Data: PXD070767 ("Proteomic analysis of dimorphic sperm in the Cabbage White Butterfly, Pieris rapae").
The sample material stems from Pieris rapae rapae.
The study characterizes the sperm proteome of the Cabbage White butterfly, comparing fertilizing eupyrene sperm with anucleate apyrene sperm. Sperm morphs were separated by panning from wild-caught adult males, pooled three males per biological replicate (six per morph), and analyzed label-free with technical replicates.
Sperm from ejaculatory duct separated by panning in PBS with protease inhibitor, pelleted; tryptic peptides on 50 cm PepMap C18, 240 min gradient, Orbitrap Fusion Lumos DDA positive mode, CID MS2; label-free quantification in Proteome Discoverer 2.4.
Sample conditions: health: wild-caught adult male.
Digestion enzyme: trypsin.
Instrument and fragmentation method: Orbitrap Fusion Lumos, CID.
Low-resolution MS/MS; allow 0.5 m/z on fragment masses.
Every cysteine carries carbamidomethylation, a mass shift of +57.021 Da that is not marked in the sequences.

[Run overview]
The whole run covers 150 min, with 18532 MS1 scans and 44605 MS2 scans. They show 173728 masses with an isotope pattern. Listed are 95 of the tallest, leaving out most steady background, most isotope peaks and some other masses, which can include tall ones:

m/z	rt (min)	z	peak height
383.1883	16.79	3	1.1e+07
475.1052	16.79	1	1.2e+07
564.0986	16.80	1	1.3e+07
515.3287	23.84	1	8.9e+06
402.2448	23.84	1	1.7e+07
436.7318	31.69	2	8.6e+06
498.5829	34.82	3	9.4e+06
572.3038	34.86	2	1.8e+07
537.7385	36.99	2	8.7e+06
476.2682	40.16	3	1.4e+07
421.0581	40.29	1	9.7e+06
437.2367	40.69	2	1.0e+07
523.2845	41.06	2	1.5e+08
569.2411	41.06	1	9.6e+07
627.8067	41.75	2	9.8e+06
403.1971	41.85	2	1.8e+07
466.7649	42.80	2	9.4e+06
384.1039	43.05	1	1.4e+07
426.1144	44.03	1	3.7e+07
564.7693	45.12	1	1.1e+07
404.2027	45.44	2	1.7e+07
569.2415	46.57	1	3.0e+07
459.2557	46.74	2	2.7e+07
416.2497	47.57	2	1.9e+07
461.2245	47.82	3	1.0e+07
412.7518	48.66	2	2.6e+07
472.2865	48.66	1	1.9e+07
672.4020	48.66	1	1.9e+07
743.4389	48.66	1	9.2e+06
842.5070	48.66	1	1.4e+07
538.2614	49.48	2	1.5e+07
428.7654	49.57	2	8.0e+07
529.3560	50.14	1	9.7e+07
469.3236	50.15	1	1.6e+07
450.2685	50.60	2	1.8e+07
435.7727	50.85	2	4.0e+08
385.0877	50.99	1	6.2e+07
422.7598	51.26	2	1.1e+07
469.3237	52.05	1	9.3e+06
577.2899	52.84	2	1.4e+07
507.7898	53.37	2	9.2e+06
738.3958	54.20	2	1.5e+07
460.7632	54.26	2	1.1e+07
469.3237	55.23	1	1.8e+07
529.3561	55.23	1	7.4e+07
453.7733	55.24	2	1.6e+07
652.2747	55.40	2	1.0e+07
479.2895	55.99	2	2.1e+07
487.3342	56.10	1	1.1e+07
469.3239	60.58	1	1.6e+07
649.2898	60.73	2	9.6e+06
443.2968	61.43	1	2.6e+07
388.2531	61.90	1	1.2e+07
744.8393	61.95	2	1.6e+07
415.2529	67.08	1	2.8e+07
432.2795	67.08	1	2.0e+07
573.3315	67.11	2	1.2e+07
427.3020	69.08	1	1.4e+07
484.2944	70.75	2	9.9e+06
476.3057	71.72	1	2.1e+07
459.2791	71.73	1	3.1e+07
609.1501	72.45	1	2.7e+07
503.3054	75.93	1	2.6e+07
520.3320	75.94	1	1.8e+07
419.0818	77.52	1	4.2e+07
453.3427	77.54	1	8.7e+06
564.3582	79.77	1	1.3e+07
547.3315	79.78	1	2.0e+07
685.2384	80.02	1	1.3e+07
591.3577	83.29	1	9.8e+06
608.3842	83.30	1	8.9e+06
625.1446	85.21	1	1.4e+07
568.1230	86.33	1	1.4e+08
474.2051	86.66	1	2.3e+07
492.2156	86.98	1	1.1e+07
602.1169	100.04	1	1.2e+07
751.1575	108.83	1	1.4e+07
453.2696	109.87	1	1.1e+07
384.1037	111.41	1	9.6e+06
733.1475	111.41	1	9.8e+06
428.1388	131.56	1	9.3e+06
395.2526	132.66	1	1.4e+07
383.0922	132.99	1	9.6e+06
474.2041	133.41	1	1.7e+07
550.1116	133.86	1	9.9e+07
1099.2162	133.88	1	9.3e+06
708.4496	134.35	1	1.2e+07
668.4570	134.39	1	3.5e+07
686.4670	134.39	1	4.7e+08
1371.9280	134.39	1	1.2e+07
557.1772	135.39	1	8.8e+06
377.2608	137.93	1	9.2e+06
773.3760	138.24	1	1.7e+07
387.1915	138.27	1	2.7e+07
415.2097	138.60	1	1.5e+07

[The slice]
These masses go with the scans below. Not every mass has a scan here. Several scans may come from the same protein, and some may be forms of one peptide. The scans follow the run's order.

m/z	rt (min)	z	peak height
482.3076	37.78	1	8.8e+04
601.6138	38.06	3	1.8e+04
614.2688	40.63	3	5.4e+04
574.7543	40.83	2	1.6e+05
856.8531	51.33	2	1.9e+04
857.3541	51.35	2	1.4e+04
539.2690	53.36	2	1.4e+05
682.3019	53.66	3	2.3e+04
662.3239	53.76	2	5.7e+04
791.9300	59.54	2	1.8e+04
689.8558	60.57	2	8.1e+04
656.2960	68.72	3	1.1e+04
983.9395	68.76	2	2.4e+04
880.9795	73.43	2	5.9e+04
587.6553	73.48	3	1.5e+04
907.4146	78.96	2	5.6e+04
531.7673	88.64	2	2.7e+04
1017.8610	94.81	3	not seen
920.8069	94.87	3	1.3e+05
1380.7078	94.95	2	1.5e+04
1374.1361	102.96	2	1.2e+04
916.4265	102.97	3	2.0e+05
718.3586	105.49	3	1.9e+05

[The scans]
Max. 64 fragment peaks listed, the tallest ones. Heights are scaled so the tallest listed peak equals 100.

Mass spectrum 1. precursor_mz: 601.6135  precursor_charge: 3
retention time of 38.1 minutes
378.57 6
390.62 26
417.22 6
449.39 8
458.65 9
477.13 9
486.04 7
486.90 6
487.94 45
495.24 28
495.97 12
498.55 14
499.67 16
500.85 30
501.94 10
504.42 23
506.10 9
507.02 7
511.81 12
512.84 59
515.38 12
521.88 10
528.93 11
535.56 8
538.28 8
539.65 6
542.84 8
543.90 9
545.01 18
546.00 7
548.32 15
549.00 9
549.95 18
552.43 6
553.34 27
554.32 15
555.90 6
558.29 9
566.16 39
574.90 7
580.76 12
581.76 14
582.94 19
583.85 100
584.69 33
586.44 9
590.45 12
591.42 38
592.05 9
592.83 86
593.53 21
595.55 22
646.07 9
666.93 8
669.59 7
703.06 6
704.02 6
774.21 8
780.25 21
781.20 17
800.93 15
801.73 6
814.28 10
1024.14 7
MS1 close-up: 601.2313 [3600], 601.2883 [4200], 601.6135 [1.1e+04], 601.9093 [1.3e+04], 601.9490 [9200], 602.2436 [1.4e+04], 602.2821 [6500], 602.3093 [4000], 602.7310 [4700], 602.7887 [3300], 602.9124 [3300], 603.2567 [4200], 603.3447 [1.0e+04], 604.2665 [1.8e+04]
Suggested sequence: SGREDASANTGYVQGYK [highly likely, 90%]
Ions assigned: 814.28 (y7), 774.21 (b8), 495.24 (y4 or b10 2+)

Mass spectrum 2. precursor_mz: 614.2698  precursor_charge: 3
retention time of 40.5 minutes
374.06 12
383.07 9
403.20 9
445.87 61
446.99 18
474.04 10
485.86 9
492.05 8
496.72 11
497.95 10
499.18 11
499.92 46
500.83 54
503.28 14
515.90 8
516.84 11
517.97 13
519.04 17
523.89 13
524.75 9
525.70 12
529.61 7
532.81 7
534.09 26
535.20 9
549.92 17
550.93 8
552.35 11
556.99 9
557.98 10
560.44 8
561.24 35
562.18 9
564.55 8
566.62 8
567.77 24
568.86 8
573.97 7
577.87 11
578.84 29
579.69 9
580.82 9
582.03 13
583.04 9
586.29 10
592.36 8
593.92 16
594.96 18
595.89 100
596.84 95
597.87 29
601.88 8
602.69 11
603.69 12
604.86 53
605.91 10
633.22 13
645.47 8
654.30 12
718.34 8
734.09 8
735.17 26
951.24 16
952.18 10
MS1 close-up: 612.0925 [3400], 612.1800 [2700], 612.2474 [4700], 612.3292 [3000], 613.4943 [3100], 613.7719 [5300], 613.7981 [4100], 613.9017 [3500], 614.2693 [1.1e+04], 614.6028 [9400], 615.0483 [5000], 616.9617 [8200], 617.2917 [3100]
Suggested sequence: KDFQSTEDPCVCGAAR [almost certain, 99%]
Ions assigned: 374.06 (y4), 534.09 (y5), 633.22 (y6), 445.87 (y8 2+), 503.28 (y9 2+), 567.77 (y10 2+), 519.04 (b4), 951.24 (b8), 604.86 (b10 2+), 654.30 (b11 2+), 734.09 (b12 2+), 595.89 (b10-H2O 2+), 535.20 (y5 isotope), 952.18 (b8 isotope)

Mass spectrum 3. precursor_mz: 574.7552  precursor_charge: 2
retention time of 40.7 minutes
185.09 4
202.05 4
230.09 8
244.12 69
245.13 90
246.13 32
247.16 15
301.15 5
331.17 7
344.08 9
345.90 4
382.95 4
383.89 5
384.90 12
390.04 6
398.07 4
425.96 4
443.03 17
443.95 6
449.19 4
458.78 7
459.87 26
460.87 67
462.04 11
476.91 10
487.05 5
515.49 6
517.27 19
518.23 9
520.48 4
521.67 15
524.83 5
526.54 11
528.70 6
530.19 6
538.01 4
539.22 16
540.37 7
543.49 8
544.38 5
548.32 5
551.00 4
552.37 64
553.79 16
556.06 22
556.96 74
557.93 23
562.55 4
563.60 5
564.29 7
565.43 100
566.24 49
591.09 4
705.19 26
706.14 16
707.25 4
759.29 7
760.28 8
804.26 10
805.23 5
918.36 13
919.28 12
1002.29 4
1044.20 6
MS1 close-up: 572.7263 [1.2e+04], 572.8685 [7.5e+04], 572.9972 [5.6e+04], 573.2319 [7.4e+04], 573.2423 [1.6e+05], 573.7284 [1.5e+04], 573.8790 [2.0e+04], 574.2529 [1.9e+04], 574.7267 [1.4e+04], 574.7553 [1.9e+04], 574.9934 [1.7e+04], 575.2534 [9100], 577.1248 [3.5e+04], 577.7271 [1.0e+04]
Suggested sequence: NDNVNEWEK picked at isotope +1 [almost certain, 99%]
Ions assigned: 591.09 (y4), 705.19 (y5), 804.26 (y6), 918.36 (y7), 459.87 (y7 2+), 517.27 (y8 2+), 230.09 (b2), 344.08 (b3), 443.03 (b4), 556.96 (b5), 425.96 (b4-NH3), 539.22 (b5-H2O), 202.05 (a2), 565.43 (precursor-H2O 2+), 443.95 (b4 isotope), 540.37 (b5-H2O isotope), 557.93 (b5 isotope), 805.23 (y6 isotope)

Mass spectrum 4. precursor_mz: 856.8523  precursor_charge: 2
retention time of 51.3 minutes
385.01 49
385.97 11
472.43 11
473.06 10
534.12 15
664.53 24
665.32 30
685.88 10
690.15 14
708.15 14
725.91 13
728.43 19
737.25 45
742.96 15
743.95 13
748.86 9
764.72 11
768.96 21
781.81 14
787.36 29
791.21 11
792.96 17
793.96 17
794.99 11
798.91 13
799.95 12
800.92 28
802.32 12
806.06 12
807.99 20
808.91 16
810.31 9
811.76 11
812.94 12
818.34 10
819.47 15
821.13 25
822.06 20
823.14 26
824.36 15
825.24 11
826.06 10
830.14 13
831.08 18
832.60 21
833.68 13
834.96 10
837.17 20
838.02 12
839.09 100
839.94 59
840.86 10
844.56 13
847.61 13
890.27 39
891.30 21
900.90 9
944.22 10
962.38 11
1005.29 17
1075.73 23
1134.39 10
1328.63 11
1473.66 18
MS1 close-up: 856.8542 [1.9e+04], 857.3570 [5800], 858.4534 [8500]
Suggested sequence: DFQSTEDPCVCGAAR [highly likely, 90%]
Ions assigned: 534.12 (y5), 890.27 (y8), 1005.29 (y9), 1134.39 (y10), 725.91 (y13 2+), 708.15 (b6), 823.14 (b7), 690.15 (b6-H2O), 847.61 (precursor-H2O 2+), 891.30 (y8 isotope)

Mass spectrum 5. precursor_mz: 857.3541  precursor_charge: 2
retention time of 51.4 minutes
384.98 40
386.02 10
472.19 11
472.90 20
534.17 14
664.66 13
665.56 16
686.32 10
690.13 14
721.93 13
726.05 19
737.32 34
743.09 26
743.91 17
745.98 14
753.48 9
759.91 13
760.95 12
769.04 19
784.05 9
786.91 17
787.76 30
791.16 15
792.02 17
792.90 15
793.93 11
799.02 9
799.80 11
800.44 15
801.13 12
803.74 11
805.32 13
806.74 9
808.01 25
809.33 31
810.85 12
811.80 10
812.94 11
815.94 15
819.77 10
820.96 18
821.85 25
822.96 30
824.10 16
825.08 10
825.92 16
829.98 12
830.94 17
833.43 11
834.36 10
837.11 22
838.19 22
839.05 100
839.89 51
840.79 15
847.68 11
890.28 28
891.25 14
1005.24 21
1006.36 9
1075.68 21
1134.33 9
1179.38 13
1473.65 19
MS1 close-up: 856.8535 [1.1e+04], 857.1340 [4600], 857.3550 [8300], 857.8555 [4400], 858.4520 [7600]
Suggested sequence: DFQSTEDPCVCGAAR picked at isotope +1 [highly likely, 90%]
Ions assigned: 534.17 (y5), 890.28 (y8), 1005.24 (y9), 1134.33 (y10), 1179.38 (b10), 690.13 (b6-H2O), 847.68 (precursor-H2O 2+), 891.25 (y8 isotope), 1006.36 (y9 isotope)

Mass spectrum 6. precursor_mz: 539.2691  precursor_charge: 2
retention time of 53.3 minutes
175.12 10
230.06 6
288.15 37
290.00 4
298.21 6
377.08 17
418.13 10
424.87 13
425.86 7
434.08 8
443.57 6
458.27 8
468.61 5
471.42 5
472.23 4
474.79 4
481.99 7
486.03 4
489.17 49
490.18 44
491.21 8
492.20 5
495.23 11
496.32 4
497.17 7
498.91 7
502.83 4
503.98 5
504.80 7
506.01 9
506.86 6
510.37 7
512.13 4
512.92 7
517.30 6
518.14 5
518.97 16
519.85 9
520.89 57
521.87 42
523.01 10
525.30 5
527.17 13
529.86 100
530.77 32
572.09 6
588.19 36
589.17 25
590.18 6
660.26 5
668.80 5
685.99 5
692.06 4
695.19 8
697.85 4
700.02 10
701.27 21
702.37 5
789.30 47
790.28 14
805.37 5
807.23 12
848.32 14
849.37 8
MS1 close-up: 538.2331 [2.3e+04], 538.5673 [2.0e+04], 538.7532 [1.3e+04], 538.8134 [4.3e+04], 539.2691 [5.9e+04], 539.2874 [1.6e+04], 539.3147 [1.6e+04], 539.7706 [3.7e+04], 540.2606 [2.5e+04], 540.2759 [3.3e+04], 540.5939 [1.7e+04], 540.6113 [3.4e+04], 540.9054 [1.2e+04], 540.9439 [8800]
Suggested sequence: NDFLVAQDR [almost certain, 99%]
Ions assigned: 175.12 (y1), 290.00 (y2), 418.13 (y3), 489.17 (y4), 588.19 (y5), 701.27 (y6), 848.32 (y7), 424.87 (y7 2+), 230.06 (b2), 377.08 (b3), 660.26 (b6), 529.86 (precursor-H2O 2+), 702.37 (y6 isotope), 849.37 (y7 isotope)

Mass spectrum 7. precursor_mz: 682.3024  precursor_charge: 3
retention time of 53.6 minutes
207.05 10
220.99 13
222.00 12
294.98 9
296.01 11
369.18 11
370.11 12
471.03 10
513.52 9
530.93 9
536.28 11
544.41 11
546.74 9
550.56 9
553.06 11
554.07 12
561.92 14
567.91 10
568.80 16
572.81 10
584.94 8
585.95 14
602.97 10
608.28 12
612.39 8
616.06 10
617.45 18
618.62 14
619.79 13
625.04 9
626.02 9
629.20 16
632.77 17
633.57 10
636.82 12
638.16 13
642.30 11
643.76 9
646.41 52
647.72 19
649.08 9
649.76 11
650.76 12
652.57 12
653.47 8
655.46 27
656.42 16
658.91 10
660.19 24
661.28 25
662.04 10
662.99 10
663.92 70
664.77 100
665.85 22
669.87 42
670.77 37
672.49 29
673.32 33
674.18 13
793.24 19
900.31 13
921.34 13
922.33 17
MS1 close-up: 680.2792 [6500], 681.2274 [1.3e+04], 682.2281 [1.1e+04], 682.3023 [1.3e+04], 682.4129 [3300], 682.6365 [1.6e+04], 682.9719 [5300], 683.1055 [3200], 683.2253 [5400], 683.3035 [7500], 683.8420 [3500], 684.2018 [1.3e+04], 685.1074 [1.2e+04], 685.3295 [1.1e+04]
Suggested sequence: PADTQFTCTTEGCLQSTK [more likely than not, 70%]
Ions assigned: 793.24 (y7), 922.33 (y8), 660.19 (b6), 921.34 (b8), 655.46 (b12 2+), 646.41 (b12-H2O 2+)

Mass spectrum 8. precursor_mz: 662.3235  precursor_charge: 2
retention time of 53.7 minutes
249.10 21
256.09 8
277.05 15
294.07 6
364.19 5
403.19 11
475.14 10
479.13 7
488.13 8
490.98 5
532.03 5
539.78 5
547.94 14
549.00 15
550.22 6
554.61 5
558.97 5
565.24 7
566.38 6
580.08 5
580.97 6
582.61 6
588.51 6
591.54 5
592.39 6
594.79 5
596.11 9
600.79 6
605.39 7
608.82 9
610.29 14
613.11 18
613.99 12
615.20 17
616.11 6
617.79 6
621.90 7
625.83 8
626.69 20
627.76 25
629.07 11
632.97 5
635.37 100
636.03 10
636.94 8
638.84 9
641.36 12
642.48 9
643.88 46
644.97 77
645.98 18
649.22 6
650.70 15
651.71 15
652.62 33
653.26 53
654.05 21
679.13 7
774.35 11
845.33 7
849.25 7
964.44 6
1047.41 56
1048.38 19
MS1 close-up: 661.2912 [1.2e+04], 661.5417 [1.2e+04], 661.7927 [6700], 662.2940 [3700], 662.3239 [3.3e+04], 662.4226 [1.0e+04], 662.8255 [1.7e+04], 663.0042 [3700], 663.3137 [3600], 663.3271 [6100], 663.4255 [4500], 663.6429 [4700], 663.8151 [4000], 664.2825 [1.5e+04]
Suggested sequence: YLSDAEGLDAAAK [almost certain, 99%]
Ions assigned: 475.14 (y5), 644.97 (y7), 774.35 (y8), 845.33 (y9), 1047.41 (y11), 277.05 (b2), 364.19 (b3), 479.13 (b4), 679.13 (b6), 849.25 (b8), 964.44 (b9), 532.03 (b5-H2O), 249.10 (a2), 653.26 (precursor-H2O 2+), 645.98 (y7 isotope), 1048.38 (y11 isotope)

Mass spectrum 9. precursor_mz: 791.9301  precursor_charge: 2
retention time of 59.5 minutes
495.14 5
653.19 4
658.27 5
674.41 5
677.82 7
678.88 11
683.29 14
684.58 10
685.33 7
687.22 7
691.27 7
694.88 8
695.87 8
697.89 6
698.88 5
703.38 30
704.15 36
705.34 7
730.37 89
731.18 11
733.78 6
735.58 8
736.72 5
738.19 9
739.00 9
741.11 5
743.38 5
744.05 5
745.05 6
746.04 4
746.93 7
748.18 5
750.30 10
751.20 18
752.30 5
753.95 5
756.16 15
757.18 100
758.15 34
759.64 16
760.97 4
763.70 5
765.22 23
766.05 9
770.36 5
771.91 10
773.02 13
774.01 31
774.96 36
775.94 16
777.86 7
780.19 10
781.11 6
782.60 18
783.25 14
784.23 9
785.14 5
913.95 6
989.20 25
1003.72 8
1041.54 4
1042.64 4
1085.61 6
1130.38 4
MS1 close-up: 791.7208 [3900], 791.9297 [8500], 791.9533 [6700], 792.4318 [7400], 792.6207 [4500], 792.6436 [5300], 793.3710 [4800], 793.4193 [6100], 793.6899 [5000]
Suggested sequence: VNLSQEQTPAGLVAR [highly likely, 90%]
Ions assigned: 683.29 (y7), 1041.54 (y10), 653.19 (b6-H2O), 783.25 (precursor-H2O 2+)

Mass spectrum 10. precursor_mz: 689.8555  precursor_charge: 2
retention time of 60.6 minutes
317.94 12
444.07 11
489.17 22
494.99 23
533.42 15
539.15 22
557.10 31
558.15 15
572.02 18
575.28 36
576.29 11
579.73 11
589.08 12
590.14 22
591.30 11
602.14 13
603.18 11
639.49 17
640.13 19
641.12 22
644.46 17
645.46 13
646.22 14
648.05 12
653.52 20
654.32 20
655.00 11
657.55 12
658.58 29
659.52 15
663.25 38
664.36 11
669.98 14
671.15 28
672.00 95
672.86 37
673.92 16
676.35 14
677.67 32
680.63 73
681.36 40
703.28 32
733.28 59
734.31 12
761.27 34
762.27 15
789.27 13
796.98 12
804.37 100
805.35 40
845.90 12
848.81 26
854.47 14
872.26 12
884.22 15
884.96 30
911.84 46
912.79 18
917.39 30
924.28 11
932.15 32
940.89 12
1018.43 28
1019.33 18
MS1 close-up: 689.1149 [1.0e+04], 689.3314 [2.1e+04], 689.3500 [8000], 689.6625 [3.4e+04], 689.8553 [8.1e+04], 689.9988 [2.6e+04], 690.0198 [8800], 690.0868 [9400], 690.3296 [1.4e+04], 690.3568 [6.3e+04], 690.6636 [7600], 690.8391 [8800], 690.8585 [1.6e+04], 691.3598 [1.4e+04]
Suggested sequence: SDGTTITLTNIDK [almost certain, 99%]
Ions assigned: 489.17 (y4), 590.14 (y5), 703.28 (y6), 804.37 (y7), 917.39 (y8), 1018.43 (y9), 646.22 (y12 2+), 575.28 (b6), 676.35 (b7), 789.27 (b8), 444.07 (b5-H2O), 872.26 (b9-H2O), 680.63 (precursor-H2O 2+), 576.29 (b6 isotope), 591.30 (y5 isotope), 805.35 (y7 isotope), 1019.33 (y9 isotope)

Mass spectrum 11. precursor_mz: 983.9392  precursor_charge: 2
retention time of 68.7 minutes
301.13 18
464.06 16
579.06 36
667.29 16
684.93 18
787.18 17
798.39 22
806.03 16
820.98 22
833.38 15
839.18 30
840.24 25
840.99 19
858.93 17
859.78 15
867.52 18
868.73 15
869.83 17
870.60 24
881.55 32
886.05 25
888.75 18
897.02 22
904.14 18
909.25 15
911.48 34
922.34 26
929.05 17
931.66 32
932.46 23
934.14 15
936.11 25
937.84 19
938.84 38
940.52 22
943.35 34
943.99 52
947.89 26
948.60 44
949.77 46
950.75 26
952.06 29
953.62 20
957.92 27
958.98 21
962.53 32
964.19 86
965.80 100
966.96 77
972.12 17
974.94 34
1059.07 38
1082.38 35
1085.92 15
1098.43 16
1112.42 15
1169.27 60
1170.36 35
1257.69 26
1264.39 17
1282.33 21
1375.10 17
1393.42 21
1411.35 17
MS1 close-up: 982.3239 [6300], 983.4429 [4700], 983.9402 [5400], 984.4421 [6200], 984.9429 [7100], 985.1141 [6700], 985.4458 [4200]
Suggested sequence: IVTELELSDQEMDCER [almost certain, 99%]
Ions assigned: 464.06 (y3), 579.06 (y4), 839.18 (y6), 1082.38 (y8), 1169.27 (y9), 1282.33 (y10), 1411.35 (y11), 798.39 (b7), 1257.69 (b11), 1264.39 (y10-H2O), 1393.42 (y11-H2O), 667.29 (b6-H2O), 974.94 (precursor-H2O 2+), 1170.36 (y9 isotope)

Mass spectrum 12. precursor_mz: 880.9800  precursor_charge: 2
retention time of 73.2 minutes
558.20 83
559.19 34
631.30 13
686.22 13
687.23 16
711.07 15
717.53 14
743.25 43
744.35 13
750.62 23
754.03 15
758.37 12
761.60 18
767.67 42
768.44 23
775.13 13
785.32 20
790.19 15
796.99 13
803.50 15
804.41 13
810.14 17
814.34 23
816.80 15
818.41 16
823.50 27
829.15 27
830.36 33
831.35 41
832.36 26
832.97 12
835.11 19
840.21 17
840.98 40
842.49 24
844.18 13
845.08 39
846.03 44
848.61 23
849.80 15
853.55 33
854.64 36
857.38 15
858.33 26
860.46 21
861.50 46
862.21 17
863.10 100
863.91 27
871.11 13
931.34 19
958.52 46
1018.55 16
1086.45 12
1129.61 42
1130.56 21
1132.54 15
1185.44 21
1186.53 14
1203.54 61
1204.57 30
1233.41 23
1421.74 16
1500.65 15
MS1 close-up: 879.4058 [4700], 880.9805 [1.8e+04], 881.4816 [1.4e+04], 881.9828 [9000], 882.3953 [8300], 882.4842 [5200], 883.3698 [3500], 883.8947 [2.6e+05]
Suggested sequence: LIITSFQGASGGAPSLGGK [almost certain, 99%]
Ions assigned: 558.20 (y6), 686.22 (y8), 743.25 (y9), 830.36 (y10), 958.52 (y12), 1086.45 (y13), 1233.41 (y14), 1421.74 (y16), 767.67 (y17 2+), 803.50 (b7), 860.46 (b8), 931.34 (b9), 1018.55 (b10), 1132.54 (b12), 1203.54 (b13), 1500.65 (b16), 785.32 (b7-H2O), 1185.44 (b13-H2O), 559.19 (y6 isotope), 744.35 (y9 isotope), 1204.57 (b13 isotope)

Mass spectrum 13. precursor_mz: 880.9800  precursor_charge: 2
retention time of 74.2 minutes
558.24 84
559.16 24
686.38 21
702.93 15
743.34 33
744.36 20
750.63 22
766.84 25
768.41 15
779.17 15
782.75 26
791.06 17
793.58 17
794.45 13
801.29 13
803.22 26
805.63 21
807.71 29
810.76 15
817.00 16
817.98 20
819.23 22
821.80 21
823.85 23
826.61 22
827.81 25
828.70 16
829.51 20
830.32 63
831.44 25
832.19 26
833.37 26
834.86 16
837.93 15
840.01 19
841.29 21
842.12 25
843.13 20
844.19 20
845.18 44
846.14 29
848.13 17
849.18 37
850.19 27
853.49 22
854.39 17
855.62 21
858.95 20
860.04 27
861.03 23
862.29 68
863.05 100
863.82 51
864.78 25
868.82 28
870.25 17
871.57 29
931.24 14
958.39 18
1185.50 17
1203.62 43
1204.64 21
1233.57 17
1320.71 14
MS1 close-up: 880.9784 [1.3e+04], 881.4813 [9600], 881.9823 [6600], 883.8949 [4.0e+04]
Same precursor as scan 12. The peaks in common include scan 12's b13, y6, y8, y9, y10, y12 and y14.
Suggested sequence: LIITSFQGASGGAPSLGGK [more likely than not, 80%]
Ions assigned: 558.24 (y6), 686.38 (y8), 743.34 (y9), 830.32 (y10), 958.39 (y12), 1233.57 (y14), 1320.71 (y15), 1203.62 (b13), 1185.50 (b13-H2O), 559.16 (y6 isotope), 744.36 (y9 isotope), 831.44 (y10 isotope), 1204.64 (b13 isotope)

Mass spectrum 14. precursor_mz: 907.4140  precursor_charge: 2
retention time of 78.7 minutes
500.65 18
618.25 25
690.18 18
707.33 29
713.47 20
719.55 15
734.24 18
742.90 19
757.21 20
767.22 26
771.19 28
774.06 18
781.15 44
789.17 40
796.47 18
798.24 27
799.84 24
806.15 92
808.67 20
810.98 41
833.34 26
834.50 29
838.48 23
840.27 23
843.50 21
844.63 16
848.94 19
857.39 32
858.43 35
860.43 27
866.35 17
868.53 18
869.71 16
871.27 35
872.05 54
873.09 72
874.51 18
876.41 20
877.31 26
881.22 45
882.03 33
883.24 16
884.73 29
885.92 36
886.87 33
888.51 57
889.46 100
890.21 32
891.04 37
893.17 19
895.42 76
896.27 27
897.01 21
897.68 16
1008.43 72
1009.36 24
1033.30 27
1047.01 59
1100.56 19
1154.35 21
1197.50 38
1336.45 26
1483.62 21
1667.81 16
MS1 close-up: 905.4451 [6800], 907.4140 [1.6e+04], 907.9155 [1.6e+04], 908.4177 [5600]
Suggested sequence: NTDFDNVLNYDLQN(+0.98)K [more likely than not, 70%]; NTDFDNVLNYDLQ(+0.98)NK [less likely, 25%]
Positional isomers that this scan does not fully resolve.
Ions assigned under the best match: 618.25 (y5), 781.15 (y6), 895.42 (y7), 1008.43 (y8), 1336.45 (y11), 1483.62 (y12), 799.84 (y13 2+), 707.33 (b6), 806.15 (b7), 1033.30 (b9), 1667.81 (b14), 877.31 (y7-H2O), 690.18 (b6-NH3), 896.27 (y7 isotope), 1009.36 (y8 isotope)

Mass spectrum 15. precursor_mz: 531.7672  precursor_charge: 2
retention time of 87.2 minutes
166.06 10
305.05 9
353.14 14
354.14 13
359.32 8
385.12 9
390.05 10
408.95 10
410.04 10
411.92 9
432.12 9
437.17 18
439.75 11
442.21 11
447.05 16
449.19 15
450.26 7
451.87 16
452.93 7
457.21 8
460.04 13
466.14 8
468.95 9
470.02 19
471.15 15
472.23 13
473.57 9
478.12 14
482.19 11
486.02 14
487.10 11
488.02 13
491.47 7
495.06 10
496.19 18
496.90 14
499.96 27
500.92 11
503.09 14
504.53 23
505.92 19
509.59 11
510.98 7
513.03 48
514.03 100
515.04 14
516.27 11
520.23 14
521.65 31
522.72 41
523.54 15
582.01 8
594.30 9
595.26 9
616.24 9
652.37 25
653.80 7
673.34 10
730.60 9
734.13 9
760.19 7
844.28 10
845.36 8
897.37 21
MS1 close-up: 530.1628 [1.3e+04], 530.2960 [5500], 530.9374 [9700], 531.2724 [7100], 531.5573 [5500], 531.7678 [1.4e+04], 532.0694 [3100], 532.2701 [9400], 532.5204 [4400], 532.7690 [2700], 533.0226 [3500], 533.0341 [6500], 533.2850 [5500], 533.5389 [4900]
Suggested sequence: SMEVLLSHF [almost certain, 99%]
Ions assigned: 166.06 (y1), 390.05 (y3), 503.09 (y4), 616.24 (y5), 844.28 (y7), 447.05 (b4), 673.34 (b6), 760.19 (b7), 897.37 (b8), 522.72 (precursor-H2O 2+)

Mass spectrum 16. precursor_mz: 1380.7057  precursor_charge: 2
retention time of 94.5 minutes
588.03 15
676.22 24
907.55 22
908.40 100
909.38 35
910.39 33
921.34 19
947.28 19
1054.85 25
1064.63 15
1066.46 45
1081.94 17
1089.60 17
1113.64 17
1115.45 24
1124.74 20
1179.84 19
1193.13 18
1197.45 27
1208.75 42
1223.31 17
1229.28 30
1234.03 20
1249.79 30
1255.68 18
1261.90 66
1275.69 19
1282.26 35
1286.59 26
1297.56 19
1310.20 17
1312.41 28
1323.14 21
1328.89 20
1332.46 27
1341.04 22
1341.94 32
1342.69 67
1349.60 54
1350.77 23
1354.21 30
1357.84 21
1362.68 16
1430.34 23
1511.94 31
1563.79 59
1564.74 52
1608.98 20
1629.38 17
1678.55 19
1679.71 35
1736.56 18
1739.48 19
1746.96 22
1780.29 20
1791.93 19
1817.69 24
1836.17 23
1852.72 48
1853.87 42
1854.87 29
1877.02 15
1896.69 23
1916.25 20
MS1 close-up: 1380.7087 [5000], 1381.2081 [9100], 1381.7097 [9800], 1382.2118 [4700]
Suggested sequence: INQQILDGSLDPSEAISAPSVFPYAK [about even, 60%]
Ions assigned: 908.40 (y8), 1066.46 (y10), 1563.79 (y15), 1678.55 (y16), 1791.93 (y17), 1197.45 (b11), 1852.72 (b18), 1362.68 (y13-NH3), 1064.63 (b10-H2O), 909.38 (y8 isotope), 1564.74 (y15 isotope), 1853.87 (b18 isotope)

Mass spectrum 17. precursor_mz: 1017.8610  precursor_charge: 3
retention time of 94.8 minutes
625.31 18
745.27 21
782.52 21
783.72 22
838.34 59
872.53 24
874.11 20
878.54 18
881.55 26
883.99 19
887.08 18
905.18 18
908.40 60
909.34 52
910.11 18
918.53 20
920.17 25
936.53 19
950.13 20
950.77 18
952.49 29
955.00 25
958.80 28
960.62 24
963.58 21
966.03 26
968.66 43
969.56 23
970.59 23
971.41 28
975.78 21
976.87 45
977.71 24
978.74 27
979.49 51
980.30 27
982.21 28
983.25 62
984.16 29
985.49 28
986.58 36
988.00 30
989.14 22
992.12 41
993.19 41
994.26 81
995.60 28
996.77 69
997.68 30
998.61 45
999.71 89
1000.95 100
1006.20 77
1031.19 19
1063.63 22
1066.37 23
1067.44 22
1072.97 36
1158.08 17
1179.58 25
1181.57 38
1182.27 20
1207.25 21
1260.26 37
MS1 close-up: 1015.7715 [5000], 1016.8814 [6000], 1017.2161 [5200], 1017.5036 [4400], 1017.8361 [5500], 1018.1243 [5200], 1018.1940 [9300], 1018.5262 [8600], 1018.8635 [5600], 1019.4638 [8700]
Suggested sequence: YKINQQILDGSLDPSEAISAPSVFPYAK [highly likely, 90%]
Ions assigned: 625.31 (y5), 908.40 (y8), 979.49 (y9), 1066.37 (y10), 1179.58 (y11), 782.52 (y15 2+), 968.66 (y19 2+), 1072.97 (b20 2+), 980.30 (y9 isotope)

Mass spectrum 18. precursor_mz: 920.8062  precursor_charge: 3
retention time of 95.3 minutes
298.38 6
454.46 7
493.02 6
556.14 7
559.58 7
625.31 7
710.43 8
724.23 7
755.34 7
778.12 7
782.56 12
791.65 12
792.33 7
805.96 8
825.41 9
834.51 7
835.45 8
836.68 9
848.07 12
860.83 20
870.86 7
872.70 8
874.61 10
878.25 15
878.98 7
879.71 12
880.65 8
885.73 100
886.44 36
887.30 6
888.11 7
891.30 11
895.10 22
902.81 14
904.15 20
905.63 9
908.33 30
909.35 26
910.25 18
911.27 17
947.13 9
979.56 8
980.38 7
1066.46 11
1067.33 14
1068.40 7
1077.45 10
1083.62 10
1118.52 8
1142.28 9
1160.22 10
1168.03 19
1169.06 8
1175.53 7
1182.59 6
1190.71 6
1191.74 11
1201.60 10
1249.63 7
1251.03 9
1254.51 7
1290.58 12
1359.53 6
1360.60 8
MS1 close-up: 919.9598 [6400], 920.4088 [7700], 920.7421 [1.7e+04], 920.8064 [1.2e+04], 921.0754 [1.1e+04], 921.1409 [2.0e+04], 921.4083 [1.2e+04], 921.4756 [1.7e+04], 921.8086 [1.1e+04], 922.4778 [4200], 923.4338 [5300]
Compared with scan 17, this peptide measures about 291.16 Da lighter. Shared peaks include that scan's y5, y8, y9 and y10.
Suggested sequence: INQQILDGSLDPSEAISAPSVFPYAK [highly likely, 90%]
Ions assigned: 625.31 (y5), 724.23 (y6), 908.33 (y8), 979.56 (y9), 1066.46 (y10), 710.43 (b6), 825.41 (b7), 791.65 (b15 2+), 848.07 (b16 2+), 1142.28 (b22 2+), 1190.71 (b23 2+), 782.56 (y15 2+ or b15-H2O 2+)

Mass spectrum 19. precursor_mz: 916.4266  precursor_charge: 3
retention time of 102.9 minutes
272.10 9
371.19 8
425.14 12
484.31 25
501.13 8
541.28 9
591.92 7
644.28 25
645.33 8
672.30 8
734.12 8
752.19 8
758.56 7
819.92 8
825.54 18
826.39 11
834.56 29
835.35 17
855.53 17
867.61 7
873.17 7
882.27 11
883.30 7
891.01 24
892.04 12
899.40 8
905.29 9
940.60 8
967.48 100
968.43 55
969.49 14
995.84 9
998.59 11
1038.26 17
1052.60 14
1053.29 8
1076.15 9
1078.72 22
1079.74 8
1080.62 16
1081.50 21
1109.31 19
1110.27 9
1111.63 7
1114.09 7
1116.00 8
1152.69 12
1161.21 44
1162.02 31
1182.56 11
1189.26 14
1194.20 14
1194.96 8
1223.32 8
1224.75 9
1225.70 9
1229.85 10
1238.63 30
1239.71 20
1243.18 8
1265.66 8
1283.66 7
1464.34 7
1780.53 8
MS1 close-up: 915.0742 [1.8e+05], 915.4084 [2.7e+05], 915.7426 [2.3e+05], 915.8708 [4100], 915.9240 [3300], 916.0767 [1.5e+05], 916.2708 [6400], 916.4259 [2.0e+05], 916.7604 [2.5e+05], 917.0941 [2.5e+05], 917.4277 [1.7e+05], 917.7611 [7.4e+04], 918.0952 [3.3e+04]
Suggested sequence: (+42.01)-ASCCACTNAAGGSTANALPLICLVPR [almost certain, 99%]
Ions assigned: 272.10 (y2), 371.19 (y3), 484.31 (y4), 644.28 (y5), 967.48 (y8), 1080.62 (y9), 1265.66 (y11), 819.92 (y16 2+), 855.53 (y17 2+), 998.59 (y20 2+), 1078.72 (y21 2+), 1114.09 (y22 2+), 1194.20 (y23 2+), 752.19 (b6), 1038.26 (b9), 1109.31 (b10), 1223.32 (b12), 834.56 (b17 2+), 1780.53 (b18), 995.84 (b20 2+), 1052.60 (b21 2+), 1189.26 (b23 2+), 1238.63 (b24 2+), 734.12 (b6-H2O), 891.01 (y18 2+ or b18 2+), 645.33 (y5 isotope), 968.43 (y8 isotope), 1110.27 (b10 isotope)

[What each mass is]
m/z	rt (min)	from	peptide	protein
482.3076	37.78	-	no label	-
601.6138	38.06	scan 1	SGREDASANTGYVQGYK	TPPP family protein (A0A9P0XB11)
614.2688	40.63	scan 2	KDFQSTEDPCVCGAAR	Uncharacterized protein (A0A9P0XJH2)
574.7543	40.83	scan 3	NDNVNEWEK picked at isotope +1	Uncharacterized protein (A0A821VV08)
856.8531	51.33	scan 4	DFQSTEDPCVCGAAR	Uncharacterized protein (A0A9P0XJH2)
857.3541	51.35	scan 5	DFQSTEDPCVCGAAR picked at isotope +1	Uncharacterized protein (A0A9P0XJH2)
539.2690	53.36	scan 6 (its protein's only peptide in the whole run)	NDFLVAQDR	Uncharacterized protein (A0A9P0SYW8) (rests on one peptide)
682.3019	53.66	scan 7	PADTQFTCTTEGCLQSTK (uncertain)	Uncharacterized protein (A0A9P0XJH2), if the peptide is right
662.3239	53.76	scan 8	YLSDAEGLDAAAK	Ubiquitin carboxyl-terminal hydrolase (A0A9P0SGZ0)
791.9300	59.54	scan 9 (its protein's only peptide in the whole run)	VNLSQEQTPAGLVAR	Phosphodiesterase (A0A9P0TXF5) (rests on one peptide)
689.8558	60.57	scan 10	SDGTTITLTNIDK	TPPP family protein (A0A9P0XB11)
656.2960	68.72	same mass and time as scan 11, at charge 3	IVTELELSDQEMDCER	a variant or close relative of Uncharacterized protein (A0A9P0XL32)
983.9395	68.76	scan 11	IVTELELSDQEMDCER	a variant or close relative of Uncharacterized protein (A0A9P0XL32)
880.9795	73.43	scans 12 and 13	LIITSFQGASGGAPSLGGK	Uncharacterized protein (A0A9P0XJH2)
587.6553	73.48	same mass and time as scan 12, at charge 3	LIITSFQGASGGAPSLGGK	Uncharacterized protein (A0A9P0XJH2)
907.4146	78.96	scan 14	NTDFDNVLNYDLQN(+0.98)K (site uncertain)	Uncharacterized protein (A0A821VV08)
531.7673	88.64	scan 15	SMEVLLSHF	Uncharacterized protein (A0A821VV08)
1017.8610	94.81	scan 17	YKINQQILDGSLDPSEAISAPSVFPYAK	Uncharacterized protein (A0A821LBG2)
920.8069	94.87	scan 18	INQQILDGSLDPSEAISAPSVFPYAK	Uncharacterized protein (A0A821LBG2)
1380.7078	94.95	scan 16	INQQILDGSLDPSEAISAPSVFPYAK (uncertain)	Uncharacterized protein (A0A821LBG2), if the peptide is right
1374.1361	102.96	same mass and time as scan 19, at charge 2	(+42.01)-ASCCACTNAAGGSTANALPLICLVPR	Uncharacterized protein (A0A821LBG2)
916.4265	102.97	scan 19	(+42.01)-ASCCACTNAAGGSTANALPLICLVPR	Uncharacterized protein (A0A821LBG2)
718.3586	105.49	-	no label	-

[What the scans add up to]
- Scans 1 and 10: 2 peptides of TPPP family protein (PIBRA_LOCUS7890, A0A9P0XB11, Pieris brassicae). These scans cover residues 26-38 and 143-159 of its 169 residues.
- Scans 2, 4, 5 and 12: 3 peptides of Uncharacterized protein (PIBRA_LOCUS14288, A0A9P0XJH2, Pieris brassicae). These scans cover residues 169-187 and 203-218 of its 566 residues. Scans 7 and 13 may belong here too.
- Scans 3, 14 and 15: 3 peptides of Uncharacterized protein (PMACD_LOCUS12370, A0A821VV08, Pieris macdunnoughi). These scans cover residues 331-345, 410-418 and 464-472 of its 472 residues.
- Scans 17, 18 and 19: 3 peptides of Uncharacterized protein (PMACD_LOCUS476, A0A821LBG2, Pieris macdunnoughi). These scans cover residues 2-27 and 98-125 of its 208 residues. Scan 16 may belong here too.